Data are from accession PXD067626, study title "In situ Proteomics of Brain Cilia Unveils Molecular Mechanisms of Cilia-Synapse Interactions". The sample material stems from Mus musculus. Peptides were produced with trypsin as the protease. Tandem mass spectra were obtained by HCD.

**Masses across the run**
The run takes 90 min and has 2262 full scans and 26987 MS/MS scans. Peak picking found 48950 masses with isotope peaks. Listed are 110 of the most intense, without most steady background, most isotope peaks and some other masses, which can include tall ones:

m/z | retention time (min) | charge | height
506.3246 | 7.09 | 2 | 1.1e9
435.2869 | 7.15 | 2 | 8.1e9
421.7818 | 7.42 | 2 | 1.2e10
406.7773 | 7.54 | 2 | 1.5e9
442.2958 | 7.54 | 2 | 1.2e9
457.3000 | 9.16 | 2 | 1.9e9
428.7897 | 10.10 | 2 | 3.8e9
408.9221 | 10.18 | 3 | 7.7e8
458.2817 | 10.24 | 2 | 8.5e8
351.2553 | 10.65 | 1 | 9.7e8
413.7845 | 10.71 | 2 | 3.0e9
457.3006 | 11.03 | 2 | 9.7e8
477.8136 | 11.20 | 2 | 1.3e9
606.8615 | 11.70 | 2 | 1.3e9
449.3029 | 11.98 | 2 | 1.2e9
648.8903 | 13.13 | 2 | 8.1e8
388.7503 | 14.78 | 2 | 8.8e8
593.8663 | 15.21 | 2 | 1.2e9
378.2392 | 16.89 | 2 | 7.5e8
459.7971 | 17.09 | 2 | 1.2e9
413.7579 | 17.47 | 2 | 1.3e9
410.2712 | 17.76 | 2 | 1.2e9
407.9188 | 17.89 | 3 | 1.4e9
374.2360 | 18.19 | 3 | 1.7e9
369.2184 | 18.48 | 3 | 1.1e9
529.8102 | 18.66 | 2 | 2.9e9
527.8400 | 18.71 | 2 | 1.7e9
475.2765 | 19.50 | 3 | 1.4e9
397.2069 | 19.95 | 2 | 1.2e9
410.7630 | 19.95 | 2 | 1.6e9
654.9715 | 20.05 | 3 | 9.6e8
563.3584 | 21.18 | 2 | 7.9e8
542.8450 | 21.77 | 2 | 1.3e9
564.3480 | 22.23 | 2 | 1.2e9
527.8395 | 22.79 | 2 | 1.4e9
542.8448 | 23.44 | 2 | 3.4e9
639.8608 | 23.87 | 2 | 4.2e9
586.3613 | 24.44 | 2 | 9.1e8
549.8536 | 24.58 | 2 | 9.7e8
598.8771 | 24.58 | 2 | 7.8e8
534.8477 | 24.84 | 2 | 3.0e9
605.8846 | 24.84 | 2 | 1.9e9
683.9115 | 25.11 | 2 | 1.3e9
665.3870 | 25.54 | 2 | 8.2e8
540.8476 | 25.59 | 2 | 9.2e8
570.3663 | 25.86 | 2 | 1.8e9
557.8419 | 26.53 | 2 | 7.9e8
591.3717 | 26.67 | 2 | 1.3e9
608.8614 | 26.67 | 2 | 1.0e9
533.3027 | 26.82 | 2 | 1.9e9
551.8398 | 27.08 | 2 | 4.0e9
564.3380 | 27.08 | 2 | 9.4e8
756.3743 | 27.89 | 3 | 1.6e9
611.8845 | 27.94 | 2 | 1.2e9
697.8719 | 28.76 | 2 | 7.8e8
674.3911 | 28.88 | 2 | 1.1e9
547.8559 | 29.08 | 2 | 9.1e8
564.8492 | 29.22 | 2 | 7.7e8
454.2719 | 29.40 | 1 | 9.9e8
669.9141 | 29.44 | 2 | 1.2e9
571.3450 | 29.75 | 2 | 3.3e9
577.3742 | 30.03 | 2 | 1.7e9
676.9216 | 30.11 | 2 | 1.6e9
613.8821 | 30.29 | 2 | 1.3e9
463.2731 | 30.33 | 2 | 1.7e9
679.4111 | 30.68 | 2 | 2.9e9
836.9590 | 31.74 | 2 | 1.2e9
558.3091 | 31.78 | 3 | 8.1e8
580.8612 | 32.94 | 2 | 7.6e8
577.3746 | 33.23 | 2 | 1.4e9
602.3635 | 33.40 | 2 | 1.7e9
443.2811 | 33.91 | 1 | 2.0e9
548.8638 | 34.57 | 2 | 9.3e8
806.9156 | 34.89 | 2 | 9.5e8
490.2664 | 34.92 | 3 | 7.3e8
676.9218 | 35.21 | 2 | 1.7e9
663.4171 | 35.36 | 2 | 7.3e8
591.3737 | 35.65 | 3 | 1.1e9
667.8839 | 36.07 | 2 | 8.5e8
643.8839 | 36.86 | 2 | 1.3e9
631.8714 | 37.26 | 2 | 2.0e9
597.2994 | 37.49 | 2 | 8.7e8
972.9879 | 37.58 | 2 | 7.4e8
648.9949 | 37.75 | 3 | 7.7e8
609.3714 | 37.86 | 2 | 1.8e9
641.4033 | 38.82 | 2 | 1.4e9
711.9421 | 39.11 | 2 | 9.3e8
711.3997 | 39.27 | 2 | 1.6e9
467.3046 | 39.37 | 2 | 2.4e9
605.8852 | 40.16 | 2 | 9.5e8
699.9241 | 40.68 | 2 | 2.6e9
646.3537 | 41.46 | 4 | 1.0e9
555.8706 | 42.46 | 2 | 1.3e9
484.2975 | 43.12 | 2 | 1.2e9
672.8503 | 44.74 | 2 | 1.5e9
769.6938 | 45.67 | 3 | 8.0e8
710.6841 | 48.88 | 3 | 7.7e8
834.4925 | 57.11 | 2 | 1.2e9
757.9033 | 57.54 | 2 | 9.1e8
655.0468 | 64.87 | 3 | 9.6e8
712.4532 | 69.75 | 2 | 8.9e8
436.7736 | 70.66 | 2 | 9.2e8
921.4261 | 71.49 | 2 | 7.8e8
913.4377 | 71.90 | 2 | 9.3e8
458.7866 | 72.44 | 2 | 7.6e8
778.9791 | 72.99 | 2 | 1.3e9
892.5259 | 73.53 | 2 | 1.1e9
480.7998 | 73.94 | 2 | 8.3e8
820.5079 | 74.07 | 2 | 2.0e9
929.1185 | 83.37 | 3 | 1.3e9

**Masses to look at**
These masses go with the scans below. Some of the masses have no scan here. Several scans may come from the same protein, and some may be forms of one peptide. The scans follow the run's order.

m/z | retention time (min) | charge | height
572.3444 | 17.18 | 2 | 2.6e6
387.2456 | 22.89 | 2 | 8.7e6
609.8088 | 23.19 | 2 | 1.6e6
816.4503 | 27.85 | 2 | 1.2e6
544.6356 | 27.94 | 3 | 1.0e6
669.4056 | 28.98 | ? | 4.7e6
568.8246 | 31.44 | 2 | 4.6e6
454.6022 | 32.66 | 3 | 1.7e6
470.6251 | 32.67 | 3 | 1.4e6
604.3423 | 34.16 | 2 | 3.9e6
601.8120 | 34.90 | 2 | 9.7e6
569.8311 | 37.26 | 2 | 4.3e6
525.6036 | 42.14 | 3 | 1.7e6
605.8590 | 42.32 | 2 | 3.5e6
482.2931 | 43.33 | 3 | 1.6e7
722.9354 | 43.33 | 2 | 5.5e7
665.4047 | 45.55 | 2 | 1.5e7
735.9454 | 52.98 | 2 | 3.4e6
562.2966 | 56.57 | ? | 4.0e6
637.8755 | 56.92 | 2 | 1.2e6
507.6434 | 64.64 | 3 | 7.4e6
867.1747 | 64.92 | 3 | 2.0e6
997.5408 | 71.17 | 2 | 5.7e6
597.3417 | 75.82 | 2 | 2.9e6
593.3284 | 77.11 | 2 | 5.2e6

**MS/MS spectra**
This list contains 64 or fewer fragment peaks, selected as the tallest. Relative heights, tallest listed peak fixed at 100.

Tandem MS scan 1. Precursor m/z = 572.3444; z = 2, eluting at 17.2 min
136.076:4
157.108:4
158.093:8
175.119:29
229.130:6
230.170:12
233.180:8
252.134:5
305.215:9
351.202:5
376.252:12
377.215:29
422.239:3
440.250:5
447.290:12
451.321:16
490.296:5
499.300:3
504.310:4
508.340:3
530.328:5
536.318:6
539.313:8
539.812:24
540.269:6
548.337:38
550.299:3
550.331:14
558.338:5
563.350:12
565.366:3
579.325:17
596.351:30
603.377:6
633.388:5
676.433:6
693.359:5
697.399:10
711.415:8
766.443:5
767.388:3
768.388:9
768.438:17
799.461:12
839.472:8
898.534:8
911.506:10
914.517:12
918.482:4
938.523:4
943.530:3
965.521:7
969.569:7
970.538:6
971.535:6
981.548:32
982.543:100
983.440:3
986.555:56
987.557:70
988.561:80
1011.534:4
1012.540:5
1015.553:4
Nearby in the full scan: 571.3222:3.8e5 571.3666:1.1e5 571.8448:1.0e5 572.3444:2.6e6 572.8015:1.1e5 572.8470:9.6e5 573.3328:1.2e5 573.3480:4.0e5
Fragment annotation: b3 = 548.337, y6 = 596.351, y1 = 175.119, y8 = 768.438, y6-17 = 579.325, b1 = 376.252, b2 = 447.290, b6 = 799.461, y7 = 697.399, whole tag = 305.215, y1-17 = 158.093, b7 = 898.534, b8 = 969.569, y2-17 = 229.130, PPG internal = 252.134, b3-18 = 530.328, PPGV internal = 351.202, y1-18 = 157.108, PPGVA internal = 422.239, y5 = 499.300
Proposed peptides:
* (tmtpro)-AATPPGVAR - confident
From: Voltage-dependent calcium channel beta subunit-associated regulatory protein (Cbarp, Q66L44)

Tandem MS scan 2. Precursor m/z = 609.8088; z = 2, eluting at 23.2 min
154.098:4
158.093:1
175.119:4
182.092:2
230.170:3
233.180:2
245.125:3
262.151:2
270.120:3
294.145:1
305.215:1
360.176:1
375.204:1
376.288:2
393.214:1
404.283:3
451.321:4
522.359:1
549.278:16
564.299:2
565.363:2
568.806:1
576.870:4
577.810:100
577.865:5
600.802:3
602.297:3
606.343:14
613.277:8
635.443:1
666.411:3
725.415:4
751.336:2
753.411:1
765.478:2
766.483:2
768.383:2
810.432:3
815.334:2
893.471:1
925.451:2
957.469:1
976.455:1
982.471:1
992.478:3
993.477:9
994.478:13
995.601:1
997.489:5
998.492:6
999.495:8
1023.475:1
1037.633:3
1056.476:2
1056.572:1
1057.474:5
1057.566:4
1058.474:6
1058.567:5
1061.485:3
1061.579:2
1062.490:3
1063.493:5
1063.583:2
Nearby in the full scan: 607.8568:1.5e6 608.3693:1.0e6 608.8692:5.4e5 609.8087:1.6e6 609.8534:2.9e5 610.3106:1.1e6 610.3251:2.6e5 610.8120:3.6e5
Fragment annotation: prec-64^2 = 577.810, y5-64 = 549.278, b3 = 606.343, y5 = 613.277, y1 = 175.119, a4 = 725.415, b5 = 810.432, y2-17 = 245.125, b1 = 404.283, prec-18^2 = 600.802, y7 = 815.334, y7-64 = 751.336, y2 = 262.151, a1 = 376.288, whole tag = 305.215, b6-64 = 893.471, b4 = 753.411, y1-17 = 158.093, b6 = 957.469
Proposed peptides:
* (tmtpro)-VSDFGM(ox)SR - confident
From: Ephrin type-A receptor 4 (Epha4, Q03137)

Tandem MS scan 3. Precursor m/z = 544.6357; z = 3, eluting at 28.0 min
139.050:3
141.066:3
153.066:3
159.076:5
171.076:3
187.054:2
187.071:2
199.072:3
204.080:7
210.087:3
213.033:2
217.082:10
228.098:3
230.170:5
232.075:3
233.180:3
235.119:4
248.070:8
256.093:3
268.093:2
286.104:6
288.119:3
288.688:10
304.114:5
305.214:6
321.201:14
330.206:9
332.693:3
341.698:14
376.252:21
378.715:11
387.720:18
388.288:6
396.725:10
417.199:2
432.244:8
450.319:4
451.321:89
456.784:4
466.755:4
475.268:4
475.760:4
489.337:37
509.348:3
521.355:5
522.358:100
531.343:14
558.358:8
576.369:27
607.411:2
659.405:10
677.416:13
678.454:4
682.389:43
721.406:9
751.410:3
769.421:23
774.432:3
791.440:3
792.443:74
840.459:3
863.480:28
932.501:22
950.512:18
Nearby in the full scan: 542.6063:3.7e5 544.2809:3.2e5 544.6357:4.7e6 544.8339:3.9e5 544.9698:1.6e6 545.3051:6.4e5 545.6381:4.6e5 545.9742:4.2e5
Fragment annotation: y2 = 522.358, y1 = 451.321, b5 = 792.443, y3 = 682.389, b2 = 489.337, b6 = 863.480, b3 = 576.369, y4 = 769.421, b7-18 = 932.501, b1 = 376.252, b7 = 950.512, y3^2 = 341.698, b4 = 677.416, TD internal = 217.082, b4-18 = 659.405, b3-18 = 558.358, SC(cam) internal = 248.070, C(cam)A-28 internal = 204.080, STD-18 internal = 286.104, whole tag = 305.214, AS internal = 159.076, STD internal = 304.114, b5-18 = 774.432, C(cam)A internal = 232.075, y4-18 = 751.410, AS-18 internal = 141.066, y5 = 840.459, TD-18 internal = 199.072, TDA internal = 288.119, DA internal = 187.071, LSTD internal = 417.199
Proposed peptides:
* (tmtpro)-ALSTDASC(cam)AK(tmtpro) - confident
From: Ephrin type-A receptor 4 (Epha4, Q03137)

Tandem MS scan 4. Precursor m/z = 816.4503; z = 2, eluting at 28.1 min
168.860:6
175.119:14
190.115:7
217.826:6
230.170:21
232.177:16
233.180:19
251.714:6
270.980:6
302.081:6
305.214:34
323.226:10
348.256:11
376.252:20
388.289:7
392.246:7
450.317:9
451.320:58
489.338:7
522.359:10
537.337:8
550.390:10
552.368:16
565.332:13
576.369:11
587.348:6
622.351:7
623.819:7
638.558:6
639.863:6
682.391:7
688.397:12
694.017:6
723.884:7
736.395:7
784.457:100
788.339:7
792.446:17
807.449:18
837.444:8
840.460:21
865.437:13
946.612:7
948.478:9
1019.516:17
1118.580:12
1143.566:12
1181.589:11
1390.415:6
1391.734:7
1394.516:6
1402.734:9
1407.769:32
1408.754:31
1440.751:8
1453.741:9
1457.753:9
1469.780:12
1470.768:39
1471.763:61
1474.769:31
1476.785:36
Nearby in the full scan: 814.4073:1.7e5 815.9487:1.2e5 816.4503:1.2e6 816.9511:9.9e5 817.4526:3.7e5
The same neutral mass as scan 3, at another charge and at about the same time. The peaks in common include that scan's b1, b2, b3, b5, y1, y2, y3 and y5.
Fragment annotation: y1 = 451.320, whole tag = 305.214, y5 = 840.460, b1 = 376.252, prec-18^2 = 807.449, b5 = 792.446, y8 = 1143.566, a1 = 348.256, b3 = 576.369, b9 = 1181.589, y2 = 522.359, b2 = 489.338, y3 = 682.391
Proposed peptides:
* (tmtpro)-ALSTDASC(cam)AK(tmtpro) - confident
From: Ephrin type-A receptor 4 (Epha4, Q03137)

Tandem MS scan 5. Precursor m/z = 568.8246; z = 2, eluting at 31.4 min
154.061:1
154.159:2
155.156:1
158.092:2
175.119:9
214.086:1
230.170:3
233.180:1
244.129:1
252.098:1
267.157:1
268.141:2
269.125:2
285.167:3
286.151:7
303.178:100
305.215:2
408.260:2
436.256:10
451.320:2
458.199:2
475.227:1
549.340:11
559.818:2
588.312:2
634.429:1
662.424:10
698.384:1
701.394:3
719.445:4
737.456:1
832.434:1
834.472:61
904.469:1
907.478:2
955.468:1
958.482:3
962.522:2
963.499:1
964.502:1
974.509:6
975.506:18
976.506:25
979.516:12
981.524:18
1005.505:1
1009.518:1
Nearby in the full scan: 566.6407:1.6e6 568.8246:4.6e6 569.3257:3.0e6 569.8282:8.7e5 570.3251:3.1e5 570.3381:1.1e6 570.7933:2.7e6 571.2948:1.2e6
Fragment annotation: y2 = 303.178, b5 = 834.472, b2 = 549.340, b3 = 662.424, b1 = 436.256, y1 = 175.119, y2-17 = 286.151, b4 = 719.445, y6 = 701.394, y2-18 = 285.167, whole tag = 305.215, a1 = 408.260, b6 = 962.522, y4-17 = 458.199, prec-18^2 = 559.818, y1-17 = 158.092, y5 = 588.312, y4 = 475.227, a3 = 634.429
Proposed peptides:
* (tmtpro)-MLIGDQR - confident
From: Long-chain-fatty-acid--CoA ligase ACSBG1 (Acsbg1, Q99PU5)

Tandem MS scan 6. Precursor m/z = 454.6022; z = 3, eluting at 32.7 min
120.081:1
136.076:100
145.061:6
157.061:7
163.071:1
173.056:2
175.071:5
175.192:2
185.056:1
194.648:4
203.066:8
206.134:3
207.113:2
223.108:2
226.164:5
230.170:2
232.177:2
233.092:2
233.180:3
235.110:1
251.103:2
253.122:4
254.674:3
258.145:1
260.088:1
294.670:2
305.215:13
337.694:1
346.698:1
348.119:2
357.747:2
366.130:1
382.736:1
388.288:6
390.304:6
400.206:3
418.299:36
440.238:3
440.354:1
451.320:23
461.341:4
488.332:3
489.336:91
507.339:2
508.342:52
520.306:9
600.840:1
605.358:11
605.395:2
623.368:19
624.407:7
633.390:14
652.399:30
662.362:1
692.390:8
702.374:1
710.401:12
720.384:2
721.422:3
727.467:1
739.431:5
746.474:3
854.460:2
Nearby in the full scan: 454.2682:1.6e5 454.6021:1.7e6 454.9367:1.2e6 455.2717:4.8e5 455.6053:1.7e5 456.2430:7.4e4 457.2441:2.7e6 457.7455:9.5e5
Fragment annotation: Imm-Y = 136.076, b2 = 489.336, y2 = 508.342, b1 = 418.299, b3 = 652.399, y1 = 451.320, y3 = 623.368, whole tag = 305.215, y4 = 710.401, y3-18 = 605.358, SN(deam) internal = 203.066, y4-18 = 692.390, a3 = 624.407, a1 = 390.304, N(deam)G-28 internal = 145.061, b4 = 739.431, y1^2 = 226.164, SN(deam)-28 internal = 175.071, a2 = 461.341, y2^2 = 254.674, b4-18 = 721.422, YS-28 internal = 223.108, YS-18 internal = 233.092, YSN(deam)-18 internal = 348.119, YS internal = 251.103, N(deam)G internal = 173.056, b5 = 854.460, YSN(deam) internal = 366.130, SN(deam)-18 internal = 185.056, SN(deam)G internal = 260.088, y4-18^2 = 346.698
Proposed peptides:
* (tmtpro)-LAYSN(deam)GK(tmtpro) - confident
From: Exportin-1 (Xpo1, Q6P5F9)

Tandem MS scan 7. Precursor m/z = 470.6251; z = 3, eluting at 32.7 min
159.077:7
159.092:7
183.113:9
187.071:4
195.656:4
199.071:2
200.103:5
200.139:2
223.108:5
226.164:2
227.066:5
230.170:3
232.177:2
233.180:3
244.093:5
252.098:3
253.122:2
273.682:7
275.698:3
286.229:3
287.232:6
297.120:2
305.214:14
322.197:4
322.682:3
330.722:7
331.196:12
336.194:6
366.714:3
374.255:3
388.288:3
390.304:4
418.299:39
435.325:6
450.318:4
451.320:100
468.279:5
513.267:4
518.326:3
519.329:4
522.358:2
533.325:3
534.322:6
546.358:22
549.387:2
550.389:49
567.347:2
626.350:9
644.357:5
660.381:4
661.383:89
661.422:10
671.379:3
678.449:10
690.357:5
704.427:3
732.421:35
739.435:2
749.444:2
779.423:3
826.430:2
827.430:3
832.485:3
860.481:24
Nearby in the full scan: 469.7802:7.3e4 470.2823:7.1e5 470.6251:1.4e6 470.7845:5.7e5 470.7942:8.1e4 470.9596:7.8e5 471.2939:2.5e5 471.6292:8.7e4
Fragment annotation: y1 = 451.320, b3 = 661.383, y2 = 550.389, b1 = 418.299, b4 = 732.421, b5 = 860.481, b2 = 546.358, whole tag = 305.214, y3-17 = 661.422, y3 = 678.449, DA-28 internal = 159.077, QD internal = 244.093, AQ internal = 200.103, b3-17 = 644.357, DA internal = 187.071, a1 = 390.304, a5 = 832.485, a4 = 704.427, y2^2 = 275.698, y1^2 = 226.164
Proposed peptides:
* (tmtpro)-LQDAQVK(tmtpro) - confident
From: Exportin-1 (Xpo1, Q6P5F9)

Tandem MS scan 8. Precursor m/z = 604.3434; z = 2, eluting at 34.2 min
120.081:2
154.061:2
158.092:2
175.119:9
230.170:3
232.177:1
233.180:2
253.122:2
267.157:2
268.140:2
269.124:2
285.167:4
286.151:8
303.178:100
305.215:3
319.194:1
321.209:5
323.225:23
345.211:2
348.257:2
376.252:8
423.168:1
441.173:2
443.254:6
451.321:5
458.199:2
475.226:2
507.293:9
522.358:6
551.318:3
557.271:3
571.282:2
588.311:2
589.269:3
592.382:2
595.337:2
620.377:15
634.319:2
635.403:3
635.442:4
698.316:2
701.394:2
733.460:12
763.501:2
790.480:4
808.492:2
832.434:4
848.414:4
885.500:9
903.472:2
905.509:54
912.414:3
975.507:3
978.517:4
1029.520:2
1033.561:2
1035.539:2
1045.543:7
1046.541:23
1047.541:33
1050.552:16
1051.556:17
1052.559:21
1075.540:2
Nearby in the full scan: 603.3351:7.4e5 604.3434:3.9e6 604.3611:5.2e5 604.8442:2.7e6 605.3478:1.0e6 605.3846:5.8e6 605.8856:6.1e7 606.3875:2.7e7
Compared with scan 5, the neutral mass is about 71.04 Da heavier. Recurring here: scan 5's y1, y2, y4, y5 and y6. Moved by the same mass: that scan's b1 to 507.293 (b2 here), b2 to 620.377 (b3 here), b3 to 733.460 (b4 here), b4 to 790.480 (b5 here), b5 to 905.509 (b6 here).
Fragment annotation: y2 = 303.178, b6 = 905.509, b3 = 620.377, b4 = 733.460, b2 = 507.293, y1 = 175.119, b1 = 376.252, y2-17 = 286.151, y2-18 = 285.167, b5 = 790.480, y7 = 832.434, whole tag = 305.215, y1-17 = 158.092, a3 = 592.382, a1 = 348.257, prec-18^2 = 595.337, y4-17 = 458.199, y5 = 588.311, b7 = 1033.561, y4 = 475.226, y6 = 701.394, y5-17 = 571.282
Proposed peptides:
* (tmtpro)-AMLIGDQR - confident
From: Long-chain-fatty-acid--CoA ligase ACSBG1 (Acsbg1, Q99PU5)

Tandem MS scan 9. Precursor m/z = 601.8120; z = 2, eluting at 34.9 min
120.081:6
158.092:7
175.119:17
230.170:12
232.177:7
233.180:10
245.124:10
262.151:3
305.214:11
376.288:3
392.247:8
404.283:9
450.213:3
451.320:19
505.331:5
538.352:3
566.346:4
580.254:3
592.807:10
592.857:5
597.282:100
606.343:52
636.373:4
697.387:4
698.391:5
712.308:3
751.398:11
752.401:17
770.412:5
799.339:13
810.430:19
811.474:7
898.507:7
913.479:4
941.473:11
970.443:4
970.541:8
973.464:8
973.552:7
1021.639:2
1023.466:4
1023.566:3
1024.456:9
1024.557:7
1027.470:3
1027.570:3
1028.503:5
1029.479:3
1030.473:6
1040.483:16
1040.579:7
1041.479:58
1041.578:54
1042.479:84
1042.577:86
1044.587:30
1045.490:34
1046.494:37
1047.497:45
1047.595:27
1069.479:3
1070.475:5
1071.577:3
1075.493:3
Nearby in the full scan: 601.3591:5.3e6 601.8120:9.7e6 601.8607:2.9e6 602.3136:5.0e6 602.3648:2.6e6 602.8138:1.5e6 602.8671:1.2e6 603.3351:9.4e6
Relative to scan 2, this peptide measures about 15.99 Da lighter. Shared peaks include scan 2's b1, b3, b5, y1 and y2. Shifted by that mass: that scan's b6 to 941.473, y5 to 597.282, y7 to 799.339.
Fragment annotation: y5 = 597.282, b3 = 606.343, b5 = 810.430, y1 = 175.119, y7 = 799.339, b6 = 941.473, whole tag = 305.214, y2-17 = 245.124, prec-18^2 = 592.807, b1 = 404.283, y1-17 = 158.092, Imm-F = 120.081, b7 = 1028.503, a6 = 913.479, y4 = 450.213, y5-17 = 580.254, y6 = 712.308, y2 = 262.151, a1 = 376.288
Proposed peptides:
* (tmtpro)-VSDFGMSR - confident
From: Ephrin type-A receptor 4 (Epha4, Q03137)

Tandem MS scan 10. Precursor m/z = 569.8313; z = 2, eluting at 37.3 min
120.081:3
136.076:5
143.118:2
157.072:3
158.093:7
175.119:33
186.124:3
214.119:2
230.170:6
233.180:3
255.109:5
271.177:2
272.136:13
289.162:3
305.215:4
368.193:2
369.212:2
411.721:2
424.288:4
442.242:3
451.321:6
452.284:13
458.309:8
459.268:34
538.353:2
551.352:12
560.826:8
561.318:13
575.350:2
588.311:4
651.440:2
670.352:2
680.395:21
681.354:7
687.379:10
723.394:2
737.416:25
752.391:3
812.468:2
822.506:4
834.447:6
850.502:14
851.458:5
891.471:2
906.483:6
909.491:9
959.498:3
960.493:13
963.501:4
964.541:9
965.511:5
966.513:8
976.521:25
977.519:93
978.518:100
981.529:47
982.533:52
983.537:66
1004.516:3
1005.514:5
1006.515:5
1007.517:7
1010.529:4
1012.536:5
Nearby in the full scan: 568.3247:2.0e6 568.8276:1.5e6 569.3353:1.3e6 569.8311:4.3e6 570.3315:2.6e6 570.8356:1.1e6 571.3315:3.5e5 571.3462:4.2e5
Fragment annotation: y4 = 459.268, y1 = 175.119, b4 = 737.416, b3 = 680.395, b5 = 850.502, b1 = 452.284, prec-17^2 = 561.318, y2-17 = 272.136, b2 = 551.352, y6 = 687.379, b6 = 964.541, prec-18^2 = 560.826, y1-17 = 158.093, a5 = 822.506, y5 = 588.311, a1 = 424.288, whole tag = 305.215, Imm-F = 120.081, y4-17 = 442.242, y2 = 289.162, y6-17 = 670.352
Proposed peptides:
* (tmtpro)-FVEGLNR - confident
From: GATOR1 complex protein DEPDC5 (Depdc5, P61460)

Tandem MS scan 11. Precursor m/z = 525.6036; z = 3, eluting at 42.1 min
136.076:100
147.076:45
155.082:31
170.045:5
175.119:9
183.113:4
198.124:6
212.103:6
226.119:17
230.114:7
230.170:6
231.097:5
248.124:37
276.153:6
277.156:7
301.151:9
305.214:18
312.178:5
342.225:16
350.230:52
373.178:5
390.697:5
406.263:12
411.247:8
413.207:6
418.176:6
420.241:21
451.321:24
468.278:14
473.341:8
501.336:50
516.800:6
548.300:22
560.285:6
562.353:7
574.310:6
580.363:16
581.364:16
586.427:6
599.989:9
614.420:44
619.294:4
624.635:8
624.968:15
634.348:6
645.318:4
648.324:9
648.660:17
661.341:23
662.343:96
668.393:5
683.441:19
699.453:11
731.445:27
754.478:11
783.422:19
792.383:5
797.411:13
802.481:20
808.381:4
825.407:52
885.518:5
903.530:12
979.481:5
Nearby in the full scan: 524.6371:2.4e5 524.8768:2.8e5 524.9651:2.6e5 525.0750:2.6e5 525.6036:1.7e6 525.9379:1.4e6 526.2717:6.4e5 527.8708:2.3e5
Fragment annotation: Imm-Y = 136.076, y5 = 661.341, b4 = 783.422, whole tag = 305.214, b2 = 581.364, b1 = 468.278, y1 = 175.119, y3 = 411.247, y4 = 574.310, y6 = 792.383, b3 = 668.393, y2 = 312.178
Proposed peptides:
* (tmtpro)-YLSDMSYVHR - confident
From: Ephrin type-A receptor 4 (Epha4, Q03137)

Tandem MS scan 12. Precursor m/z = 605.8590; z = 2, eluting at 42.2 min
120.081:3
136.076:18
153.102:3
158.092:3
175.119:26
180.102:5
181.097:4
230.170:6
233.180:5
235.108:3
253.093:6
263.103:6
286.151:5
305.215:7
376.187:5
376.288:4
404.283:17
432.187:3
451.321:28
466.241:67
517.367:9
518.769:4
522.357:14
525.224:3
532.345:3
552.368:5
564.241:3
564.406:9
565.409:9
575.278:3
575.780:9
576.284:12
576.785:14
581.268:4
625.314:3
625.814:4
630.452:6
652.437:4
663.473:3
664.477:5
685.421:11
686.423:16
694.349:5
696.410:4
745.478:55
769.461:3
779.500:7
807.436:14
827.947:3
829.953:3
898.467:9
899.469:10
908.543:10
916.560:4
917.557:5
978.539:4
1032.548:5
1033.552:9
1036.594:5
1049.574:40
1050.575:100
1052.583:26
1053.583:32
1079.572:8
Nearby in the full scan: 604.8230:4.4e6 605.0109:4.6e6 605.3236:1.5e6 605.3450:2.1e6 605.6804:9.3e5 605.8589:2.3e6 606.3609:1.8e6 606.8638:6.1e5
Fragment annotation: y3 = 466.241, b4 = 745.478, y1 = 175.119, Imm-Y = 136.076, b1 = 404.283, y6 = 807.436, b5 = 908.543, b2 = 517.367, whole tag = 305.215, b3 = 630.452, y2-17 = 286.151, b6 = 1036.594, y5 = 694.349, y4 = 581.268, a1 = 376.288, y1-17 = 158.092, y4-17 = 564.241
Proposed peptides:
* (tmtpro)-VLIDYQR - confident
From: Exportin-1 (Xpo1, Q6P5F9)

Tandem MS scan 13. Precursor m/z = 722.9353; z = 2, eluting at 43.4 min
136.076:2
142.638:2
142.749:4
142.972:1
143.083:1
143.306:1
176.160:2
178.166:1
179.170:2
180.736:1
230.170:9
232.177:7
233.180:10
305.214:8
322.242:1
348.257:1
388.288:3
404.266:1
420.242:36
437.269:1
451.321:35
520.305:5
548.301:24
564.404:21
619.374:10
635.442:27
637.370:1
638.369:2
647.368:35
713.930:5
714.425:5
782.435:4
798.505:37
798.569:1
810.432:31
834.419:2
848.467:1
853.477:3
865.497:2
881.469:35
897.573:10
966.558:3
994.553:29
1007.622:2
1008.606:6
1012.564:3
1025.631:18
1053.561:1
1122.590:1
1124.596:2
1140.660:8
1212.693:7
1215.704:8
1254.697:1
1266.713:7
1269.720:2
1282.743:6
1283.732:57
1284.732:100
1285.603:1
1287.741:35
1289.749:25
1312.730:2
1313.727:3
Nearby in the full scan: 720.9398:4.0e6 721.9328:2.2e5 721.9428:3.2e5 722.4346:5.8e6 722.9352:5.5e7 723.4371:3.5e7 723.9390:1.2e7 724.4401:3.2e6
Fragment annotation: y4 = 798.505, b1 = 420.242, b5 = 881.469, b3 = 647.368, y1 = 451.321, b4 = 810.432, b6 = 994.553, y3 = 635.442, b2 = 548.301, y2 = 564.404, y6 = 1025.631, a3 = 619.374, y5 = 897.573, whole tag = 305.214, y6-17 = 1008.606, prec-17^2 = 714.425, prec-18^2 = 713.930, a2 = 520.305, a4 = 782.435, a5 = 853.477, a6 = 966.558, Imm-Y = 136.076
Proposed peptides:
* (tmtpro)-DQVYALK(tmtpro) - confident
From: Exportin-7 (Xpo7, Q9EPK7)

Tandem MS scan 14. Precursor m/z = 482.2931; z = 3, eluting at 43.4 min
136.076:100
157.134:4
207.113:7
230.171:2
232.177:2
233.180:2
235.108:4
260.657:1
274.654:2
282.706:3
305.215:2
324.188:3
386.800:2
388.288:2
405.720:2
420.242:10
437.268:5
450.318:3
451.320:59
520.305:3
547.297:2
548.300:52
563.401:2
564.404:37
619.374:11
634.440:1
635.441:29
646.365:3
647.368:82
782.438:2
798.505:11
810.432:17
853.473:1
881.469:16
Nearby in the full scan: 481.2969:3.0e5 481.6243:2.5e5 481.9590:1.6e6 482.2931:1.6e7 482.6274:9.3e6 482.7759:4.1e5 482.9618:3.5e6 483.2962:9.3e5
Same neutral mass as scan 13, at another charge and at about the same time. Shared peaks include scan 13's b2, b3, b4, b5, y1, y2, y3 and y4.
Fragment annotation: Imm-Y = 136.076, b3 = 647.368, y1 = 451.320, b2 = 548.300, y2 = 564.404, y3 = 635.441, b4 = 810.432, b5 = 881.469, a3 = 619.374, y4 = 798.505, b1 = 420.242, YA-28 internal = 207.113, YA internal = 235.108, y2^2 = 282.706, a2 = 520.305, whole tag = 305.215, a4 = 782.438, a5 = 853.473
Proposed peptides:
* (tmtpro)-DQVYALK(tmtpro) - confident
From: Exportin-7 (Xpo7, Q9EPK7)

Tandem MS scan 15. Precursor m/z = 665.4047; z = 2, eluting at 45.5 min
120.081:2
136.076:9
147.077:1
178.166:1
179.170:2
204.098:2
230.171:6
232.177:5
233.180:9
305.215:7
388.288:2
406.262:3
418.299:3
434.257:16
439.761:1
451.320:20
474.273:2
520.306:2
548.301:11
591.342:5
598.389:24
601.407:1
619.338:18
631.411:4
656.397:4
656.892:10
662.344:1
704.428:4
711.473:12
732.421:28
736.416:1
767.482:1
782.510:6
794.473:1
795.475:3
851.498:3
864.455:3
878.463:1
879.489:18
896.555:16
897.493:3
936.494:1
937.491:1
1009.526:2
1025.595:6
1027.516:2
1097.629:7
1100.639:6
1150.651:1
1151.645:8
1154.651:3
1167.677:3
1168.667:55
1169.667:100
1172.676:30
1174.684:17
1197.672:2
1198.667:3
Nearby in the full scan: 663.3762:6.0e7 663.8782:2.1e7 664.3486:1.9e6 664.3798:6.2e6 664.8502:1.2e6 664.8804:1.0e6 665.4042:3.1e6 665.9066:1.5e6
Fragment annotation: b5 = 732.421, y2 = 598.389, y1 = 451.320, b6 = 879.489, b4 = 619.338, y3 = 711.473, b3 = 548.301, prec-17^2 = 656.892, whole tag = 305.215, y4 = 782.510, a4 = 591.342, a5 = 704.428, prec-18^2 = 656.397, a6 = 851.498, Imm-F = 120.081, a3 = 520.306
Proposed peptides:
* (tmtpro)-DAGALFK(tmtpro) - likely
From: Caspase-7 (Casp7, P97864), if the peptide is right

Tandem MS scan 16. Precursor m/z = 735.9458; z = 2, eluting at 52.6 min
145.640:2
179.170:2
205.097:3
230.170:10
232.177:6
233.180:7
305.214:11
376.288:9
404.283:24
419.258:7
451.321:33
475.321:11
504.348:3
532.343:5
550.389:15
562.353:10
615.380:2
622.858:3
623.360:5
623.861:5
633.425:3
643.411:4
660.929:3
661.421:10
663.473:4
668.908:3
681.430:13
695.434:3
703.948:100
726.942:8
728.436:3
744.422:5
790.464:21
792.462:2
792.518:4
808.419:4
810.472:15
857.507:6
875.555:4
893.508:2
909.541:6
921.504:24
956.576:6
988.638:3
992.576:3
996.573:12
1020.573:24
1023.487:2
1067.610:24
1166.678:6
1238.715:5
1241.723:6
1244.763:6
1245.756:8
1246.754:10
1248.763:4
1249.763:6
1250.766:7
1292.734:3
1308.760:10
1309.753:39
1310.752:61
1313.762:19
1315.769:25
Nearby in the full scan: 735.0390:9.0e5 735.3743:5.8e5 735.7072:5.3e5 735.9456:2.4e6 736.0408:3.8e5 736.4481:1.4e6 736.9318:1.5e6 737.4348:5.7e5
Fragment annotation: y1 = 451.321, b6 = 921.504, b7 = 1020.573, y7 = 1067.610, b1 = 404.283, b5 = 790.464, y2 = 550.389, y4 = 810.472, y3 = 681.430, y6 = 996.573, whole tag = 305.214, b2 = 475.321, b4 = 661.421, b3 = 562.353, a1 = 376.288, prec-18^2 = 726.942, y5 = 909.541, b4-18 = 643.411, a7 = 992.576, a4 = 633.425, y4-18 = 792.462, a6 = 893.508
Proposed peptides:
* (tmtpro)-VASVEMVK(tmtpro) - confident
From: Asparagine synthetase [glutamine-hydrolyzing] (Asns, Q61024)

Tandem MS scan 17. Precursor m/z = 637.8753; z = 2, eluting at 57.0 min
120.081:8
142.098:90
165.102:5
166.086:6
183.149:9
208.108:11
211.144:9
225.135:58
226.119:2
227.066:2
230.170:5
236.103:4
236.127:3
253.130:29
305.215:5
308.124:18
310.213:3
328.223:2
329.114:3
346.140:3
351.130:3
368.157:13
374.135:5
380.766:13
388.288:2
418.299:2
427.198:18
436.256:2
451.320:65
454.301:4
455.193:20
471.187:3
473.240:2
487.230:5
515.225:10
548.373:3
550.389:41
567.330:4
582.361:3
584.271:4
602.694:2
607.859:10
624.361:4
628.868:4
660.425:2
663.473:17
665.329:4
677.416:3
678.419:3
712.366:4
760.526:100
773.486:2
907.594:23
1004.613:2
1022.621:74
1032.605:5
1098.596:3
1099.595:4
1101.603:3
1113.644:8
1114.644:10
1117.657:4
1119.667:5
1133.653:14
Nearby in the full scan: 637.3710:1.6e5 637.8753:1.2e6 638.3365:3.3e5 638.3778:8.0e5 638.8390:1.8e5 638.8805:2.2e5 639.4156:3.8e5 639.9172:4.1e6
Fragment annotation: -
Proposed peptides: unknown

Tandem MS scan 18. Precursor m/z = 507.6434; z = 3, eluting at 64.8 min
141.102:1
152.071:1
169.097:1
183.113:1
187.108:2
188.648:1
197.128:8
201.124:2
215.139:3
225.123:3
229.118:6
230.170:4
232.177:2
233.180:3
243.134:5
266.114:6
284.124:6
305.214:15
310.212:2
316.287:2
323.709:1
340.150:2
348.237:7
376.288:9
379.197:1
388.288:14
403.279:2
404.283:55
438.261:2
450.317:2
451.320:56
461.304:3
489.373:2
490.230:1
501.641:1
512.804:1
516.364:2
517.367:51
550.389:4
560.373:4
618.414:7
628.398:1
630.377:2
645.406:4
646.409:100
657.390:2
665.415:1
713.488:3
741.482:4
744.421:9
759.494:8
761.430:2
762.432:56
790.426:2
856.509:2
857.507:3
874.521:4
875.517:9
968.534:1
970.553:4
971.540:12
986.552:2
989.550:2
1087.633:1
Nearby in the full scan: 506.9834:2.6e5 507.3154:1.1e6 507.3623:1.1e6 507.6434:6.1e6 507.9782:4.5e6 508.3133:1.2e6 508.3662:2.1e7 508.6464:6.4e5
Fragment annotation: -
Proposed peptides: no confident match

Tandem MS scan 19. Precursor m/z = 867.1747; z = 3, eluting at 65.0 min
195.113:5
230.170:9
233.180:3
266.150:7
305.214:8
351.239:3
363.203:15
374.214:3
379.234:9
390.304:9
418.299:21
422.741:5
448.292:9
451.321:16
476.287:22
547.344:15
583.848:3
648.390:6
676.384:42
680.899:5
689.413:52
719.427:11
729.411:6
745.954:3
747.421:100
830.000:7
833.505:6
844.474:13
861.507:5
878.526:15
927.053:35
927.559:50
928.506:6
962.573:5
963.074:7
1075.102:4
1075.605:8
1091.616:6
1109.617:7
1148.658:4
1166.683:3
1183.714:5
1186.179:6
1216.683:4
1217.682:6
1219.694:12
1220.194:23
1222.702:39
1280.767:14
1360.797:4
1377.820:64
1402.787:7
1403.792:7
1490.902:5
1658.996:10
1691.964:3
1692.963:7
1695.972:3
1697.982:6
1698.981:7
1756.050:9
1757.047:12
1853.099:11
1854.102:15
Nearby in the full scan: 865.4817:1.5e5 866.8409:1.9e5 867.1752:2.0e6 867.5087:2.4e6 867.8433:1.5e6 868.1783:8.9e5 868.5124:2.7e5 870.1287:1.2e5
Fragment annotation: b4 = 747.421, y10 = 1377.820, y10^2 = 689.413, y15^2 13C = 927.559, b3 = 676.384, b9 = 1222.702, y15^2 = 927.053, PPPAL internal = 476.287, b1 = 418.299, y1 = 451.321, APPP internal = 363.203, b2 = 547.344, y14^2 = 878.526, y15 13C = 1854.102, y9 = 1280.767, b5 = 844.474, y14 13C = 1757.047, y15 = 1853.099, y4-17 = 719.427, y13 = 1658.996, y14 = 1756.050, PPAL internal = 379.234, a1 = 390.304, b18^2 13C = 1075.605, whole tag = 305.214, y16^2 13C = 963.074, APP internal = 266.150, y13^2 = 830.000, b8 = 1109.617, b4-18 = 729.411, y5 = 833.505, y18^2 = 1091.616, a3 = 648.390, prec-17^3 = 861.507, y16^2 = 962.573, y8 = 1183.714, y10-17^2 = 680.899, PP internal = 195.113, y11 = 1490.902, y10-17 = 1360.797, b18^2 = 1075.102, y8-17^2 = 583.848, y11^2 = 745.954, y8-17 = 1166.683
Proposed peptides:
* (tmtpro)-LEEAPPPALPPPPRPVADK(tmtpro) - confident
From: Muscarinic acetylcholine receptor M4 (Chrm4, P32211)

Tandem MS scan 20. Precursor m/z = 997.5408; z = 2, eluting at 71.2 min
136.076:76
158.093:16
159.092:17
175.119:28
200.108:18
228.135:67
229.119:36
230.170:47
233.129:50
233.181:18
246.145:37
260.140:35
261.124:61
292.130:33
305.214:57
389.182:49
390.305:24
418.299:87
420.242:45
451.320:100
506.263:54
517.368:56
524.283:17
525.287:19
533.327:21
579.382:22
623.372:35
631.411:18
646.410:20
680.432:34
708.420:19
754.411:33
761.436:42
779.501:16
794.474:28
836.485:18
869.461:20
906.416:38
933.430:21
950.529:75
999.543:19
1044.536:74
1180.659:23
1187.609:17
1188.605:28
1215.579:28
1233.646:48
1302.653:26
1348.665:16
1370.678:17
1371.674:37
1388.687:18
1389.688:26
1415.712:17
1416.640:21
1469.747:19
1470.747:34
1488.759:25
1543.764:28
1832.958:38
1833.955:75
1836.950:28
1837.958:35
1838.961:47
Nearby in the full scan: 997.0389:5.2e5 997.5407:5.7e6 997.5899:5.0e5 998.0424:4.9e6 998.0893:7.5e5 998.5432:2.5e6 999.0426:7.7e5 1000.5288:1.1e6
Fragment annotation: y1 = 451.320, Imm-Y = 136.076, whole tag = 305.214, y7 = 1233.646, b1 = 420.242, b4 = 761.436, b10 = 1543.764, y2 = 579.382, b2 = 533.327, b3 = 646.410, y3 = 708.420, y5 = 999.543, y4 = 836.485, b9 = 1415.712, y8 = 1348.665
Proposed peptides:
* (tmtpro)-DIIDSFYQEQK(tmtpro) - confident
From: Long-chain-fatty-acid--CoA ligase ACSBG1 (Acsbg1, Q99PU5)

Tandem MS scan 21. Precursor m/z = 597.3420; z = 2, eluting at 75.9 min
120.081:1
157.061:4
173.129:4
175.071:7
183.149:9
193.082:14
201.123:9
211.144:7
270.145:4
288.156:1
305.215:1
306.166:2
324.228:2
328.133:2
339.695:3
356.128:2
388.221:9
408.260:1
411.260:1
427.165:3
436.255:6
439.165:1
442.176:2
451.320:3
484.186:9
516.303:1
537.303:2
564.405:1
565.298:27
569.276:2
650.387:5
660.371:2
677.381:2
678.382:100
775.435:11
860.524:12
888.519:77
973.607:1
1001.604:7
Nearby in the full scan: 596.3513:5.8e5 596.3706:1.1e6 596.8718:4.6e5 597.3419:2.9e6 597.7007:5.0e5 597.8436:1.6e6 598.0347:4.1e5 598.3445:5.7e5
Fragment annotation: b3 = 678.382, b5 = 888.519, b2 = 565.298, y2 = 193.082, a5 = 860.524, b4 = 775.435, IS internal = 201.123, LP-28 internal = 183.149, b6 = 1001.604, y2-18 = 175.071, LP internal = 211.144, b1 = 436.255, a3 = 650.387, IS-28 internal = 173.129, y3 = 306.166, a2 = 537.303, LPI internal = 324.228, b3-18 = 660.371, y3-18 = 288.156, y5 = 516.303, a6 = 973.607, whole tag = 305.215, PIIS internal = 411.260, a1 = 408.260
Proposed peptides:
* (tmtpro)-MELPIISS - confident
From: Long-chain-fatty-acid--CoA ligase ACSBG1 (Acsbg1, Q99PU5)

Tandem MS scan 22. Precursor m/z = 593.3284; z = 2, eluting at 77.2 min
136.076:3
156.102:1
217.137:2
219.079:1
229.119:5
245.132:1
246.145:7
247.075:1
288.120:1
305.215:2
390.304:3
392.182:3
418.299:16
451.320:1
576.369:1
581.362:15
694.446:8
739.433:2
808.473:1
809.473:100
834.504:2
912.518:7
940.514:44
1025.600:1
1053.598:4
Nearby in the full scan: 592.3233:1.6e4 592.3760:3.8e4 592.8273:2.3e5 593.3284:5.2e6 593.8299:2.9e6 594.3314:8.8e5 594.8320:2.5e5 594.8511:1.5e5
Fragment annotation: b4 = 809.473, b5 = 940.514, b1 = 418.299, b2 = 581.362, b3 = 694.446, a5 = 912.518, y2 = 246.145, y2-17 = 229.119, b6 = 1053.598, a1 = 390.304, Imm-Y = 136.076, YLD internal = 392.182, whole tag = 305.215, ML-28 internal = 217.137, DM-28 internal = 219.079, a6 = 1025.600, DM internal = 247.075, ML internal = 245.132
Proposed peptides:
* (tmtpro)-IYLDMLN - confident
From: Exportin-1 (Xpo1, Q6P5F9)

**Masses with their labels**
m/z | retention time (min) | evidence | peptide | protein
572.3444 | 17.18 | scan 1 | (tmtpro)-AATPPGVAR | Cbarp
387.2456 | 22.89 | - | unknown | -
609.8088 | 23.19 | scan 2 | (tmtpro)-VSDFGM(ox)SR | Epha4
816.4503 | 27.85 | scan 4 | (tmtpro)-ALSTDASC(cam)AK(tmtpro) | Epha4
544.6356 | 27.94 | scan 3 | (tmtpro)-ALSTDASC(cam)AK(tmtpro) | Epha4
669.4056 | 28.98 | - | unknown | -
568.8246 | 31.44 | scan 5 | (tmtpro)-MLIGDQR | Acsbg1
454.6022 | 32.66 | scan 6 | (tmtpro)-LAYSN(deam)GK(tmtpro) | Xpo1
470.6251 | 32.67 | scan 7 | (tmtpro)-LQDAQVK(tmtpro) | Xpo1
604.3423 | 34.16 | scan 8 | (tmtpro)-AMLIGDQR | Acsbg1
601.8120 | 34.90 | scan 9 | (tmtpro)-VSDFGMSR | Epha4
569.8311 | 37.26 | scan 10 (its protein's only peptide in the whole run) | (tmtpro)-FVEGLNR | Depdc5 (rests on one peptide)
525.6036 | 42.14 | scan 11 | (tmtpro)-YLSDMSYVHR | Epha4
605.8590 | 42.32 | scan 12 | (tmtpro)-VLIDYQR | Xpo1
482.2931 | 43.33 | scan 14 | (tmtpro)-DQVYALK(tmtpro) | Xpo7
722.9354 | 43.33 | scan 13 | (tmtpro)-DQVYALK(tmtpro) | Xpo7
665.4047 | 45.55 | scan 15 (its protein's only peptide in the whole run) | (tmtpro)-DAGALFK(tmtpro) (uncertain) | Casp7, if the peptide is right (rests on one peptide)
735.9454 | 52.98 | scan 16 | (tmtpro)-VASVEMVK(tmtpro) | Asns
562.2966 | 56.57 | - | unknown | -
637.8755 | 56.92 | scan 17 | unknown | -
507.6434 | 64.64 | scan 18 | unknown | -
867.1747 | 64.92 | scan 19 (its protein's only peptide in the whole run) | (tmtpro)-LEEAPPPALPPPPRPVADK(tmtpro) | Chrm4 (rests on one peptide)
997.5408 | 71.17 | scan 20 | (tmtpro)-DIIDSFYQEQK(tmtpro) | Acsbg1
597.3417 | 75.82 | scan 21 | (tmtpro)-MELPIISS | Acsbg1
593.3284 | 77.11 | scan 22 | (tmtpro)-IYLDMLN | Xpo1

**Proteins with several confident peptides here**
- Scans 2, 3, 4, 9 and 11: 3 peptides of Ephrin type-A receptor 4 (Epha4, Q03137). These scans cover residues 283-292, 736-745 and 762-769 of its 986 residues.
- Scans 5, 8, 20 and 21: 4 peptides of Long-chain-fatty-acid--CoA ligase ACSBG1 (Acsbg1, Q99PU5). These scans cover residues 586-601 and 710-720 of its 721 residues.
- Scans 6, 7, 12 and 22: 4 peptides of Exportin-1 (Xpo1, Q6P5F9). These scans cover residues 306-312, 713-719, 784-790 and 989-995 of its 1071 residues.